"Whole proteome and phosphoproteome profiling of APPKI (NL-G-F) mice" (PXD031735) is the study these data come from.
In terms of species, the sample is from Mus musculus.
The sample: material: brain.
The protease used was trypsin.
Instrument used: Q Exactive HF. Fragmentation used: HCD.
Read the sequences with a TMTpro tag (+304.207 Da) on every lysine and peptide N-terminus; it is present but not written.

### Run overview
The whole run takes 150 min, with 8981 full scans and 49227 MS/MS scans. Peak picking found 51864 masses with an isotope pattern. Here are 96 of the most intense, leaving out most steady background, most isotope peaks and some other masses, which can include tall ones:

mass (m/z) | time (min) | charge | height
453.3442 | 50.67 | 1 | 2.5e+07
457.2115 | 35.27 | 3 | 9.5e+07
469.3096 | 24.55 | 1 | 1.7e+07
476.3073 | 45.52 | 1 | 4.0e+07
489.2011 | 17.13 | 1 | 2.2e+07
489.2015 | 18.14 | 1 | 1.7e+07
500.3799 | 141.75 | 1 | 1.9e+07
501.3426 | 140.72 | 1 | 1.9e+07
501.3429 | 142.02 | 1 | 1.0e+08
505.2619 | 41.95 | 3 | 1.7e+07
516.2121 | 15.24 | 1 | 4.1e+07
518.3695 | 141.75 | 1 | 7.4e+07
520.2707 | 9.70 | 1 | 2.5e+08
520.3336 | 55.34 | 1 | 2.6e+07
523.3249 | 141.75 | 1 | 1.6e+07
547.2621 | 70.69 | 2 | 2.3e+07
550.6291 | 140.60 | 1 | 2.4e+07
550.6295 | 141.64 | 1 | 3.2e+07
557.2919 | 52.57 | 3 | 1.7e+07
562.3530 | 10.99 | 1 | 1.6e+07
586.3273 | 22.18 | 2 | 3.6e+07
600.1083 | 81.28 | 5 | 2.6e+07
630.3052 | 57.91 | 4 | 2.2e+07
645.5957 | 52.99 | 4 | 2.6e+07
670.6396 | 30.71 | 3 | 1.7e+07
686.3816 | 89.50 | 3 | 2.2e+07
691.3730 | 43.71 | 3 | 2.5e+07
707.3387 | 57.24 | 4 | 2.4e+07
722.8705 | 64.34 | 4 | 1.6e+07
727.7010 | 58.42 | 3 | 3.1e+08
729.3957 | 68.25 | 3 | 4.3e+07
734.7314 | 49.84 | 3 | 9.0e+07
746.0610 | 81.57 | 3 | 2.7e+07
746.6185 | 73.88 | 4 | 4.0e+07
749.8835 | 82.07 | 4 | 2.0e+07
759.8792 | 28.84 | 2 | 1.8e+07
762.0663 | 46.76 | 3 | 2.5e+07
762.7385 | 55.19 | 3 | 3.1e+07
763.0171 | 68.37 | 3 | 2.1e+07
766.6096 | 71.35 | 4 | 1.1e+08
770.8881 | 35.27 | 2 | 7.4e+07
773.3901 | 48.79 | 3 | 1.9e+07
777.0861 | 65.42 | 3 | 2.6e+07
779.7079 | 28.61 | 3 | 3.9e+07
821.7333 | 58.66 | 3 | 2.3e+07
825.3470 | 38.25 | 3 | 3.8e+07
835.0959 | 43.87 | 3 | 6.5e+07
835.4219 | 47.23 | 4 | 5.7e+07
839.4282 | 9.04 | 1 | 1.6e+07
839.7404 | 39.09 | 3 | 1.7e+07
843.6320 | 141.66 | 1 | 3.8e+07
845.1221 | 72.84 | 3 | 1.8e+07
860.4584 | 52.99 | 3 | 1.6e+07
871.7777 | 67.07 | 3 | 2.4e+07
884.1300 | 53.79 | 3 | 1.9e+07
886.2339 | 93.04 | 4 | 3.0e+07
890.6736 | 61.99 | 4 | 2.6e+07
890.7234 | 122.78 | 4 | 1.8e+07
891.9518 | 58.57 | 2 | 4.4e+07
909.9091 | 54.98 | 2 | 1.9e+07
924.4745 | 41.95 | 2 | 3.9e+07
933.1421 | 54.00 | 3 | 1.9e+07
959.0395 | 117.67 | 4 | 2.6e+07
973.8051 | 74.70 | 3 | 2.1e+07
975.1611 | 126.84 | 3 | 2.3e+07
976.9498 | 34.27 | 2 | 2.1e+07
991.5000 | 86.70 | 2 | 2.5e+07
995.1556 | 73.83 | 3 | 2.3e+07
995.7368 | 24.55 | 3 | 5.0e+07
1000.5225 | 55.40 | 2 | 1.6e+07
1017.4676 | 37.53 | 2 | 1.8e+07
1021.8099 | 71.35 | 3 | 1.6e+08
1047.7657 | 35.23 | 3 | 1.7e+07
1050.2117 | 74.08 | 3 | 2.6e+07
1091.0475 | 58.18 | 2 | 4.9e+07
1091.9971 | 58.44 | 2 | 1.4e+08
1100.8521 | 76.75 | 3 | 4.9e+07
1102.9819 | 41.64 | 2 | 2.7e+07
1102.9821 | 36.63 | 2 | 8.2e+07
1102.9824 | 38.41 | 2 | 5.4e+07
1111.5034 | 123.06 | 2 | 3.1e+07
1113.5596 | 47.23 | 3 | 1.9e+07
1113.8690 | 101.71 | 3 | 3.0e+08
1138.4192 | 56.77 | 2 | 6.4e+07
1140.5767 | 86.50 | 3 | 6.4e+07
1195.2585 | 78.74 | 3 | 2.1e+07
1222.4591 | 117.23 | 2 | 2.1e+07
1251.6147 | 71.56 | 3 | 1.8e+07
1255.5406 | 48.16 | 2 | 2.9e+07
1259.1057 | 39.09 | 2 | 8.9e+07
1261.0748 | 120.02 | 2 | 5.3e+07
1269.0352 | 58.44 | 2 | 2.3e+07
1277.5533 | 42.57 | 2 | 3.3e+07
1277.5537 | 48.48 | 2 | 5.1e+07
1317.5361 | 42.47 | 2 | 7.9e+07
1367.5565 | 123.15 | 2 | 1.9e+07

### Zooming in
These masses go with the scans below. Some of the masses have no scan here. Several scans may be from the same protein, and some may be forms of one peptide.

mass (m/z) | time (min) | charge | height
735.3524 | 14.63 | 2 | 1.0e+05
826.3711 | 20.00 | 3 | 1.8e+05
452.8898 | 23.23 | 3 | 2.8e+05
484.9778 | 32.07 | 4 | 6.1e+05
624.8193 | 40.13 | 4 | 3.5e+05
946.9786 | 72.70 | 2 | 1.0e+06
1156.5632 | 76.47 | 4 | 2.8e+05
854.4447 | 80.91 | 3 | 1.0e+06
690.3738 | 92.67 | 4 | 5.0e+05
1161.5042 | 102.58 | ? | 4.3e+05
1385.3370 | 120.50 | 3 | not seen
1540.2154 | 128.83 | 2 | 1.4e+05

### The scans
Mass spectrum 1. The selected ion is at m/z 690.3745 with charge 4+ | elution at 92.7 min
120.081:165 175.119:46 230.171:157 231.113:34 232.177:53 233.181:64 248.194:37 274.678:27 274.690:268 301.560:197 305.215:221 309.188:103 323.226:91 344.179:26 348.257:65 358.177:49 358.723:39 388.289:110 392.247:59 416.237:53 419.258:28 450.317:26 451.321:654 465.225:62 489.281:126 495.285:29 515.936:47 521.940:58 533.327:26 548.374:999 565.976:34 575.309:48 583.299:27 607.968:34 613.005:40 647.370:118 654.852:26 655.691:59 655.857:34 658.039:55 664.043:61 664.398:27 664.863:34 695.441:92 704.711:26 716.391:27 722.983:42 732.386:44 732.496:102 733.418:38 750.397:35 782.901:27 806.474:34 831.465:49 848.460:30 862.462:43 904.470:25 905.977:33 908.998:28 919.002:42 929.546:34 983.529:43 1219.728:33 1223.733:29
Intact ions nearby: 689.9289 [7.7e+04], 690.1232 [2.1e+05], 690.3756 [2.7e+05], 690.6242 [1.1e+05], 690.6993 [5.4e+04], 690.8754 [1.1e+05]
Ranked matches:
1) SRS[+79.9663]VDKSDEELQFPK as its M+1 isotope (secure)
Matched peaks:
m/z 451.321: y1
m/z 548.374: y2
m/z 274.690: y2^2
m/z 695.441: y3
m/z 392.247: b1
m/z 274.678: b2^2
m/z 358.177: b3^2
m/z 465.225: b5^2
m/z 521.940: b8^3
m/z 607.968: b10^3
m/z 806.474: y4-17
m/z 309.188: b3-98^2
m/z 358.723: b4-98^2
m/z 831.465: b5-98
m/z 416.237: b5-98^2
m/z 733.418: b8-98^2
m/z 862.462: b10-98^2
m/z 919.002: b11-98^2
m/z 750.397: int(DKSD)
m/z 120.081: immonium F
m/z 305.215: cleaved tag

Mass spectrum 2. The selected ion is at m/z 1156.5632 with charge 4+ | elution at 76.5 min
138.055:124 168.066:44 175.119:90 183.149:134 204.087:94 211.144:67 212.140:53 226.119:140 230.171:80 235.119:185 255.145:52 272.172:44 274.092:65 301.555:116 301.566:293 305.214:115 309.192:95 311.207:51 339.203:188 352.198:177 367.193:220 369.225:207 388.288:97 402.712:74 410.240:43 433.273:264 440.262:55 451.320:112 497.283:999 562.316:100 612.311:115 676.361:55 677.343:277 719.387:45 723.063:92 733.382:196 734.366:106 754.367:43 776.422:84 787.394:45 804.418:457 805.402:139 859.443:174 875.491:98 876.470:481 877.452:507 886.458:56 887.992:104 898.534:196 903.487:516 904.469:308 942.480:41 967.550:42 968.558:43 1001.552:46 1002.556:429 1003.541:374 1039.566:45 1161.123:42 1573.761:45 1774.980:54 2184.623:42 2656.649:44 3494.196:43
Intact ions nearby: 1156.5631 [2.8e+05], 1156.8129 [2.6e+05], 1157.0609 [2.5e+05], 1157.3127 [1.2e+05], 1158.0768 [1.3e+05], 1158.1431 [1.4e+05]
Ranked matches:
1) QENGAVVPLQAGDGEEGPAPQPHS[+79.9663]PPS[+79.9663]TKTPPAN[+0.9840]GAPPR as its M+1 isotope (probable)
Matched peaks:
m/z 175.119: y1
m/z 272.172: y2
m/z 369.225: y3
m/z 440.262: y4
m/z 497.283: y5
m/z 612.311: y6
m/z 877.452: y9
m/z 433.273: b1
m/z 562.316: b2
m/z 676.361: b3
m/z 733.382: b4
m/z 804.418: b5
m/z 903.487: b6
m/z 1002.556: b7
m/z 255.145: y2-17
m/z 352.198: y3-17
m/z 1774.980: y15-98
m/z 887.992: y15-98^2
m/z 787.394: b5-17
m/z 886.458: b6-17
m/z 776.422: a5
m/z 875.491: a6
m/z 183.149: int(PL-28)
m/z 211.144: int(PL)
m/z 226.119: int(PQ)
m/z 235.119: int(PH)
m/z 339.203: int(PLQ)
m/z 410.240: int(PLQA)
m/z 305.214: cleaved tag

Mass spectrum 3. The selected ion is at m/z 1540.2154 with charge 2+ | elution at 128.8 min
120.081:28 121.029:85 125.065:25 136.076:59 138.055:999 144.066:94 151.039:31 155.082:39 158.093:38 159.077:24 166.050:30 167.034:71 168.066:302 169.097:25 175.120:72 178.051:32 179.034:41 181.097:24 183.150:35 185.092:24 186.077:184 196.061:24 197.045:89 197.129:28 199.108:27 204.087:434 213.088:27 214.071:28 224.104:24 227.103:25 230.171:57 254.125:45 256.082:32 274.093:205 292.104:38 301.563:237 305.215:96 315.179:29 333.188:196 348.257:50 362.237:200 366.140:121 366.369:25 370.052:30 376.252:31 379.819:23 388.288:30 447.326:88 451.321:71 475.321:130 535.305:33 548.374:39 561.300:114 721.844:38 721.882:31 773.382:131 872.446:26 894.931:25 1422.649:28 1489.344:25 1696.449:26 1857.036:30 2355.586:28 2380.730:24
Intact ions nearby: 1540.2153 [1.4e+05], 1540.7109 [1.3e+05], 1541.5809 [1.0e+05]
Ranked matches:
1) GLPSNNS[+79.9663]LDFLDEEYEVPDLDGTR (uncertain)
2) GLPS[+79.9663]NNSLDFLDEEYEVPDLDGTR (outside chance)
The doubt is over which residue is modified.
Matched peaks, assuming the first:
m/z 175.120: y1
m/z 333.188: y3
m/z 561.300: y5
m/z 773.382: y7
m/z 872.446: y8
m/z 1422.649: y12
m/z 362.237: b1
m/z 475.321: b2
m/z 158.093: y1-17
m/z 315.179: y3-18
m/z 447.326: a2
m/z 120.081: immonium F
m/z 136.076: immonium Y
m/z 305.215: cleaved tag

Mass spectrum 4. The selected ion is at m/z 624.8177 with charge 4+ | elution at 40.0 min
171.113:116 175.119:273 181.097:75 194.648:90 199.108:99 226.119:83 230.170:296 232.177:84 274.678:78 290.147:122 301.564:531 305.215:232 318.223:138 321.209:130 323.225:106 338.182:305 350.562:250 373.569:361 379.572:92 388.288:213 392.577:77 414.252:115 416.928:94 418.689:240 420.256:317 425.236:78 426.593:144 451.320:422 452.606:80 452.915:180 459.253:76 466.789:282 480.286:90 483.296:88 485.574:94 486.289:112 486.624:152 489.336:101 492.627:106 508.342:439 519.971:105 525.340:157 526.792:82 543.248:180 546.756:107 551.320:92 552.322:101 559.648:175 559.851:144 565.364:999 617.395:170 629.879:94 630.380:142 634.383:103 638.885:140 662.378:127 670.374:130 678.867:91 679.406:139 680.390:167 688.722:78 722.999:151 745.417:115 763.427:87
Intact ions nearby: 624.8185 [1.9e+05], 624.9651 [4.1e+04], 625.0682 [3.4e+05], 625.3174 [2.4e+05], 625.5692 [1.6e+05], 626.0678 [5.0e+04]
Ranked matches:
1) SRKS[+79.9663]SGT[+79.9663]PTM[+15.9949]NGGK (outside chance)
2) S[+79.9663]RKSSGT[+79.9663]PTM[+15.9949]NGGK (outside chance)
3) SRKS[+79.9663]S[+79.9663]GTPTM[+15.9949]NGGK (outside chance)
4) S[+79.9663]RKSS[+79.9663]GTPTM[+15.9949]NGGK (outside chance)
The doubt is over which residue is modified.
Matched peaks, assuming the first:
m/z 451.320: y1
m/z 508.342: y2
m/z 565.364: y3
m/z 679.406: y4
m/z 274.678: b2^2
m/z 662.378: y4-17
m/z 525.340: b4-98^2
m/z 305.215: cleaved tag

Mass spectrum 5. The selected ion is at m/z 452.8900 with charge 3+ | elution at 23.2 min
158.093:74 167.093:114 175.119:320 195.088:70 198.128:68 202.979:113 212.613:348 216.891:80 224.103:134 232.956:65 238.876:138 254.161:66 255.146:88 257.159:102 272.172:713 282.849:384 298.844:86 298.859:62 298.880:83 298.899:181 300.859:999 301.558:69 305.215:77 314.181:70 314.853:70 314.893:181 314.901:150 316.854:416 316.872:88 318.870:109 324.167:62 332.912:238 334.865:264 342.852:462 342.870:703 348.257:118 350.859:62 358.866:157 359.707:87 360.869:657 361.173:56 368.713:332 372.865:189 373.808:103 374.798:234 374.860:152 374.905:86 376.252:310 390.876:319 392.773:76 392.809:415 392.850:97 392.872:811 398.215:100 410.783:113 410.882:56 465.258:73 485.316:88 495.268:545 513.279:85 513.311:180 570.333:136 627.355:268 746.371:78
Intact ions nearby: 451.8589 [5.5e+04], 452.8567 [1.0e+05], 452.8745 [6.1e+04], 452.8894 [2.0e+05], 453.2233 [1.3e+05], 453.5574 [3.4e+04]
Ranked matches:
1) AHGGHPGS[+79.9663]PR (secure)
Matched peaks:
m/z 175.119: y1
m/z 272.172: y2
m/z 376.252: b1
m/z 513.311: b2
m/z 257.159: b2^2
m/z 570.333: b3
m/z 627.355: b4
m/z 314.181: b4^2
m/z 158.093: y1-17
m/z 254.161: y2-18
m/z 255.146: y2-17
m/z 398.215: y4-98
m/z 495.268: y5-98
m/z 746.371: y8-98
m/z 348.257: a1
m/z 485.316: a2
m/z 305.215: cleaved tag

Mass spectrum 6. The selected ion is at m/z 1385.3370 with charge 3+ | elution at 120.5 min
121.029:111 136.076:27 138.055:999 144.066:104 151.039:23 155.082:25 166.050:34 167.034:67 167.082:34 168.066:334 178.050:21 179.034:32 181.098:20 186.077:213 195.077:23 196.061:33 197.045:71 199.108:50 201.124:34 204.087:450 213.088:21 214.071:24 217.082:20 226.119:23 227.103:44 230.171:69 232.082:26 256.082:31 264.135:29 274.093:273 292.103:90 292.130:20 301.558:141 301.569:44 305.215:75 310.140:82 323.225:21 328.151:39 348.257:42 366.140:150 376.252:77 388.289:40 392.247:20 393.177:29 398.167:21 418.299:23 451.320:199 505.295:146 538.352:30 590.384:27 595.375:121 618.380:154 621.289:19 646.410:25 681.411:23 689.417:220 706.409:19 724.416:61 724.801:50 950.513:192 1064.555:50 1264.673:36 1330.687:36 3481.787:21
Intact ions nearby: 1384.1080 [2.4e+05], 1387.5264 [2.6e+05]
Ranked matches:
1) AELAPETTET[+79.9663]PVET[+79.9663]PETVQATDLSLNPEEGSK as its M+2 isotope (outside chance)
2) AELAPET[+79.9663]TET[+79.9663]PVETPETVQATDLSLNPEEGSK as its M+2 isotope (outside chance)
3) AELAPET[+79.9663]TETPVET[+79.9663]PETVQATDLSLNPEEGSK as its M+2 isotope (outside chance)
4) AELAPETTET[+79.9663]PVETPETVQAT[+79.9663]DLSLNPEEGSK as its M+2 isotope (outside chance)
The doubt is over which residue is modified.
Matched peaks, assuming the first:
m/z 451.320: y1
m/z 538.352: y2
m/z 595.375: y3
m/z 724.416: y4
m/z 950.513: y6
m/z 1064.555: y7
m/z 1264.673: y9
m/z 376.252: b1
m/z 505.295: b2
m/z 618.380: b3
m/z 689.417: b4
m/z 706.409: y4-18
m/z 348.257: a1
m/z 590.384: a3
m/z 310.140: int(PET-18)
m/z 328.151: int(PET)
m/z 305.215: cleaved tag

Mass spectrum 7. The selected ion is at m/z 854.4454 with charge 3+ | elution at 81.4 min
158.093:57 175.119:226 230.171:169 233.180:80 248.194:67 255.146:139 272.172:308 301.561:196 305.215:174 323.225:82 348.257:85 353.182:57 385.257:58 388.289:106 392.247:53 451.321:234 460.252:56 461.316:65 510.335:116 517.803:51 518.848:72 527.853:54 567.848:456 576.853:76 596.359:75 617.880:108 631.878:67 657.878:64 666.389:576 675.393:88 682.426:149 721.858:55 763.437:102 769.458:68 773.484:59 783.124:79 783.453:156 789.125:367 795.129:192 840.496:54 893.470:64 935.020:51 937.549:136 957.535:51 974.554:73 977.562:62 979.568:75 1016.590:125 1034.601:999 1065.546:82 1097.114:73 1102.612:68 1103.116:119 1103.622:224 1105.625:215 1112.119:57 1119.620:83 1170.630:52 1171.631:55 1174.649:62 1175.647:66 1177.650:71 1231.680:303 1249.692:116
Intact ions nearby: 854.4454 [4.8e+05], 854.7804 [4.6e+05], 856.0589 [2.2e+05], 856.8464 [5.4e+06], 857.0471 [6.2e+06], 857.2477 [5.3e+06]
Ranked matches:
1) RKGS[+79.9663]DGAS[+79.9663]PPASPSIIPR (secure)
Matched peaks:
m/z 175.119: y1
m/z 272.172: y2
m/z 385.257: y3
m/z 682.426: y6
m/z 769.458: y7
m/z 840.496: y8
m/z 937.549: y9
m/z 1034.601: y10
m/z 517.803: y10^2
m/z 461.316: b1
m/z 158.093: y1-17
m/z 255.146: y2-17
m/z 1016.590: y10-18
m/z 1103.622: y11-98
m/z 1231.680: y13-98
m/z 510.335: b4-98^2
m/z 567.848: b5-98^2
m/z 596.359: b6-98^2
m/z 631.878: b7-98^2
m/z 353.182: int(PPAS)
m/z 305.215: cleaved tag

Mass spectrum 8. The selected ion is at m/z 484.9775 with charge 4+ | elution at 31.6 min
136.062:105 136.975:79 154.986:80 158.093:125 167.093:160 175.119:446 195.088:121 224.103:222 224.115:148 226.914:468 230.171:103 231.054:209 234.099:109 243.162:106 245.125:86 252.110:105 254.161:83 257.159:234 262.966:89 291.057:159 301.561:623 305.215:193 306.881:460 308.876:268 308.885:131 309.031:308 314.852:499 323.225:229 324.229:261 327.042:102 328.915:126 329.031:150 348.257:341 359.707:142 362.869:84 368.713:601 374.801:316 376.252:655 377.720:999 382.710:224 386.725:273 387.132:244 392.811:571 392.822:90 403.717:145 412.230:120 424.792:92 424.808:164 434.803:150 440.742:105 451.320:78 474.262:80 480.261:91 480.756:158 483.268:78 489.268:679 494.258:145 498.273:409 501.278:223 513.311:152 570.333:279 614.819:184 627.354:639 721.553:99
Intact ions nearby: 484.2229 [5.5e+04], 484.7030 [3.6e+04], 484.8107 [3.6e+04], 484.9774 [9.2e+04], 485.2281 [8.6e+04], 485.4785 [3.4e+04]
Relative to scan 5, the neutral mass is about 580.23 Da heavier. Shared peaks include that scan's b1, b2, b2^2, b3, b4 and y1.
Ranked matches:
1) AHGGHPGS[+79.9663]PRGS[+79.9663]LSR (favoured)
2) AHGGHPGS[+79.9663]PRGSLS[+79.9663]R (outside chance)
The doubt is over which residue is modified.
Matched peaks, assuming the first:
m/z 175.119: y1
m/z 376.252: b1
m/z 513.311: b2
m/z 257.159: b2^2
m/z 570.333: b3
m/z 627.354: b4
m/z 382.710: b5^2
m/z 158.093: y1-17
m/z 245.125: y2-17
m/z 501.278: y5-98
m/z 377.720: y7-98^2
m/z 494.258: b8-98^2
m/z 348.257: a1
m/z 252.110: int(HGG)
m/z 305.215: cleaved tag

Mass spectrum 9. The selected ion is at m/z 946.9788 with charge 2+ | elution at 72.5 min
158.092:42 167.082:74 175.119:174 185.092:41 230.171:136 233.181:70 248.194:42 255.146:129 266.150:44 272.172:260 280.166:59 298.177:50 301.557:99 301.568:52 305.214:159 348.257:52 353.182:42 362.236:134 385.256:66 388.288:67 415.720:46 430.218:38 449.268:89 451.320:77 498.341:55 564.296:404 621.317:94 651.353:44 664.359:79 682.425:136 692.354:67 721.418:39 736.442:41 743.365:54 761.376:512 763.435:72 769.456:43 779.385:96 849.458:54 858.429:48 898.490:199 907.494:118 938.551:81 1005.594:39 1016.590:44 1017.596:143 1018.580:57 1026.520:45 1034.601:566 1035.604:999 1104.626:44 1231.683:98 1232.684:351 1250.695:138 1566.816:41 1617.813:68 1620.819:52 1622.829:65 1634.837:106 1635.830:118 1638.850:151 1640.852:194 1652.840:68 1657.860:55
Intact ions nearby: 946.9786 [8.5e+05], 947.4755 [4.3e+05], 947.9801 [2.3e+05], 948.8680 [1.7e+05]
Relative to scan 7, the neutral mass is about 668.37 Da lighter. The peaks in common include that scan's y1, y2, y3, y6, y7 and y10.
Ranked matches:
1) GSDGAS[+79.9663]PPASPSIIPR (secure)
Matched peaks:
m/z 175.119: y1
m/z 272.172: y2
m/z 385.256: y3
m/z 498.341: y4
m/z 682.425: y6
m/z 769.456: y7
m/z 1034.601: y10
m/z 362.236: b1
m/z 449.268: b2
m/z 564.296: b3
m/z 621.317: b4
m/z 692.354: b5
m/z 158.092: y1-17
m/z 255.146: y2-17
m/z 1016.590: y10-18
m/z 1231.683: y13-98
m/z 761.376: b6-98
m/z 858.429: b7-98
m/z 1026.520: b9-98
m/z 664.359: a5
m/z 266.150: int(PPA)
m/z 280.166: int(PSI-18)
m/z 298.177: int(PSI)
m/z 353.182: int(PPAS)
m/z 305.214: cleaved tag

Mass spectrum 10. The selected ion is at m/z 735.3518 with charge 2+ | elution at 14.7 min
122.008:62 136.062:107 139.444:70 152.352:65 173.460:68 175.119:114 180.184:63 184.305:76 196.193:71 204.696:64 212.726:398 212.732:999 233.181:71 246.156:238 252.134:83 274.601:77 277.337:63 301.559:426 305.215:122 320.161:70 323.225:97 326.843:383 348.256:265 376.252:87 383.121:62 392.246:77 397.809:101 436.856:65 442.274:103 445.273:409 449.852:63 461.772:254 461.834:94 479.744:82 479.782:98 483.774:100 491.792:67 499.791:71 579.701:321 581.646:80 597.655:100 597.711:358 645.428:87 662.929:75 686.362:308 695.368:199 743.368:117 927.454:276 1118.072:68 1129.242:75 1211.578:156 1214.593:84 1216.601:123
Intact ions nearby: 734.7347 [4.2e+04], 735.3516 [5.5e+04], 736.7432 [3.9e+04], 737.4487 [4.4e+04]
Ranked matches:
1) AS[+79.9663]PSPSPSEAR (secure)
Matched peaks:
m/z 175.119: y1
m/z 246.156: y2
m/z 743.368: y7
m/z 927.454: y9
m/z 376.252: b1
m/z 445.273: b2-98
m/z 348.256: a1
m/z 686.362: parent-98^2
m/z 305.215: cleaved tag

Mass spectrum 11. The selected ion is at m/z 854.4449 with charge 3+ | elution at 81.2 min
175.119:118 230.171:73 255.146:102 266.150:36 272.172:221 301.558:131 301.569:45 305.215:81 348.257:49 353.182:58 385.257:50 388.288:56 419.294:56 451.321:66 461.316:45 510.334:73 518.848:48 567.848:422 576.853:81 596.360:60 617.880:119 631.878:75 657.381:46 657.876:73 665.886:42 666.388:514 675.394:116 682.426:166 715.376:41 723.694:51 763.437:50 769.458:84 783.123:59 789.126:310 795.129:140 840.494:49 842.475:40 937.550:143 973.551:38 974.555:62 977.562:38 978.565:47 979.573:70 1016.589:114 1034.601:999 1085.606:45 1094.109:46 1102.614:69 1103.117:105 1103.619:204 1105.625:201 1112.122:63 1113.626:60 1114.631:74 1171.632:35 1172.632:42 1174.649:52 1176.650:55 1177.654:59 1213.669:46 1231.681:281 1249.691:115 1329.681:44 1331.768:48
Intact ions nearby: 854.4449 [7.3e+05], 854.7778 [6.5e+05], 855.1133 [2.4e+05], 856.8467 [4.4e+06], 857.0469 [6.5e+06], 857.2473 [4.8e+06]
The same precursor as scan 7 and at about the same time. The peaks in common include that scan's y1, y2, y3, y6, y7, y8, y9 and y10.
Ranked matches:
1) RKGS[+79.9663]DGAS[+79.9663]PPASPSIIPR (secure)
Matched peaks:
m/z 175.119: y1
m/z 272.172: y2
m/z 385.257: y3
m/z 682.426: y6
m/z 769.458: y7
m/z 840.494: y8
m/z 937.550: y9
m/z 1034.601: y10
m/z 461.316: b1
m/z 255.146: y2-17
m/z 1016.589: y10-18
m/z 1103.619: y11-98
m/z 1231.681: y13-98
m/z 510.334: b4-98^2
m/z 567.848: b5-98^2
m/z 596.360: b6-98^2
m/z 631.878: b7-98^2
m/z 715.376: b8-98^2
m/z 266.150: int(PPA)
m/z 353.182: int(PPAS)
m/z 305.215: cleaved tag

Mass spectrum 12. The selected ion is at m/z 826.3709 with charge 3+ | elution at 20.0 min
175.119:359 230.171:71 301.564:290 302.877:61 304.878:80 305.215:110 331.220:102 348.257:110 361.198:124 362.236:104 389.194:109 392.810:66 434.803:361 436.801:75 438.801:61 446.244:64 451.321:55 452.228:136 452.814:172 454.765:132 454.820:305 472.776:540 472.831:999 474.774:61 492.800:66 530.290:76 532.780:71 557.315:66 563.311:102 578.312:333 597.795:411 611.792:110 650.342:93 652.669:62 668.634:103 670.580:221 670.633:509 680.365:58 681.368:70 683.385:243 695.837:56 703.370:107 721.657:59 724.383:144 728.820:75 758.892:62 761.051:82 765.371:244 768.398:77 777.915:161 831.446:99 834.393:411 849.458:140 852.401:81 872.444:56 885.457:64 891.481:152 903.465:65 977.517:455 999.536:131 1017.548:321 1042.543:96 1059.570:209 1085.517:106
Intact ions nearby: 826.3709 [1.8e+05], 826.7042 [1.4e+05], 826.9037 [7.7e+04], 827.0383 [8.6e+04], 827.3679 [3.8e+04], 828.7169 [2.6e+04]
Ranked matches:
1) GSNSDS[+79.9663]PPGHPAPAPS[+79.9663]PERR (secure)
Matched peaks:
m/z 175.119: y1
m/z 331.220: y2
m/z 557.315: y4
m/z 362.236: b1
m/z 563.311: b3
m/z 650.342: b4
m/z 765.371: b5
m/z 891.481: y8-98
m/z 446.244: y8-98^2
m/z 1059.570: y10-98
m/z 530.290: y10-98^2
m/z 724.383: y14-98^2
m/z 834.393: b6-98
m/z 1085.517: b9-98
m/z 611.792: b10-98^2
m/z 695.837: b12-98^2
m/z 389.194: int(PPGH)
m/z 305.215: cleaved tag

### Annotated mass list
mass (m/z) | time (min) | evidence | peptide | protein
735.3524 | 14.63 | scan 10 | AS[+79.9663]PSPSPSEAR | Prrt2
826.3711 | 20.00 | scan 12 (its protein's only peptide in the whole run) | GSNSDS[+79.9663]PPGHPAPAPS[+79.9663]PERR | Ankrd63 (rests on one peptide)
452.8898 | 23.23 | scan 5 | AHGGHPGS[+79.9663]PR | Prrt2
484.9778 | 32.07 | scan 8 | AHGGHPGS[+79.9663]PRGS[+79.9663]LSR (site uncertain) | Prrt2
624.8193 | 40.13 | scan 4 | SRKS[+79.9663]SGT[+79.9663]PTM[+15.9949]NGGK (only a guess) | Fgf12, if the peptide is right
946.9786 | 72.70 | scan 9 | GSDGAS[+79.9663]PPASPSIIPR | Map3k10
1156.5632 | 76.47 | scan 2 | QENGAVVPLQAGDGEEGPAPQPHS[+79.9663]PPS[+79.9663]TKTPPAN[+0.9840]GAPPR as its M+1 isotope | Prrt2
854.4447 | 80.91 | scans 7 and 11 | RKGS[+79.9663]DGAS[+79.9663]PPASPSIIPR | Map3k10
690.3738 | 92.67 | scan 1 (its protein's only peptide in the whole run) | SRS[+79.9663]VDKSDEELQFPK as its M+1 isotope | Spire1 (rests on one peptide)
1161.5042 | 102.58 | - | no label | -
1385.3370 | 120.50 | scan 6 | AELAPETTET[+79.9663]PVET[+79.9663]PETVQATDLSLNPEEGSK as its M+2 isotope (only a guess) | Prrt2, if the peptide is right
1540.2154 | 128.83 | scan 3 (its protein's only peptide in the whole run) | GLPSNNS[+79.9663]LDFLDEEYEVPDLDGTR (site uncertain) | Pde2a (rests on one peptide)

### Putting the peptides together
- Scans 2, 5, 8 and 10: 4 peptides of Proline-rich transmembrane protein 2 (Prrt2, E9PUL5). These scans cover residues 97-107, 185-223 and 237-251 of its 346 residues. Scan 6 may belong here too.
- Scans 7, 9 and 11: 2 peptides of Mitogen-activated protein kinase kinase kinase 10 (Map3k10, Q66L42). These scans cover residues 495-512 of its 940 residues.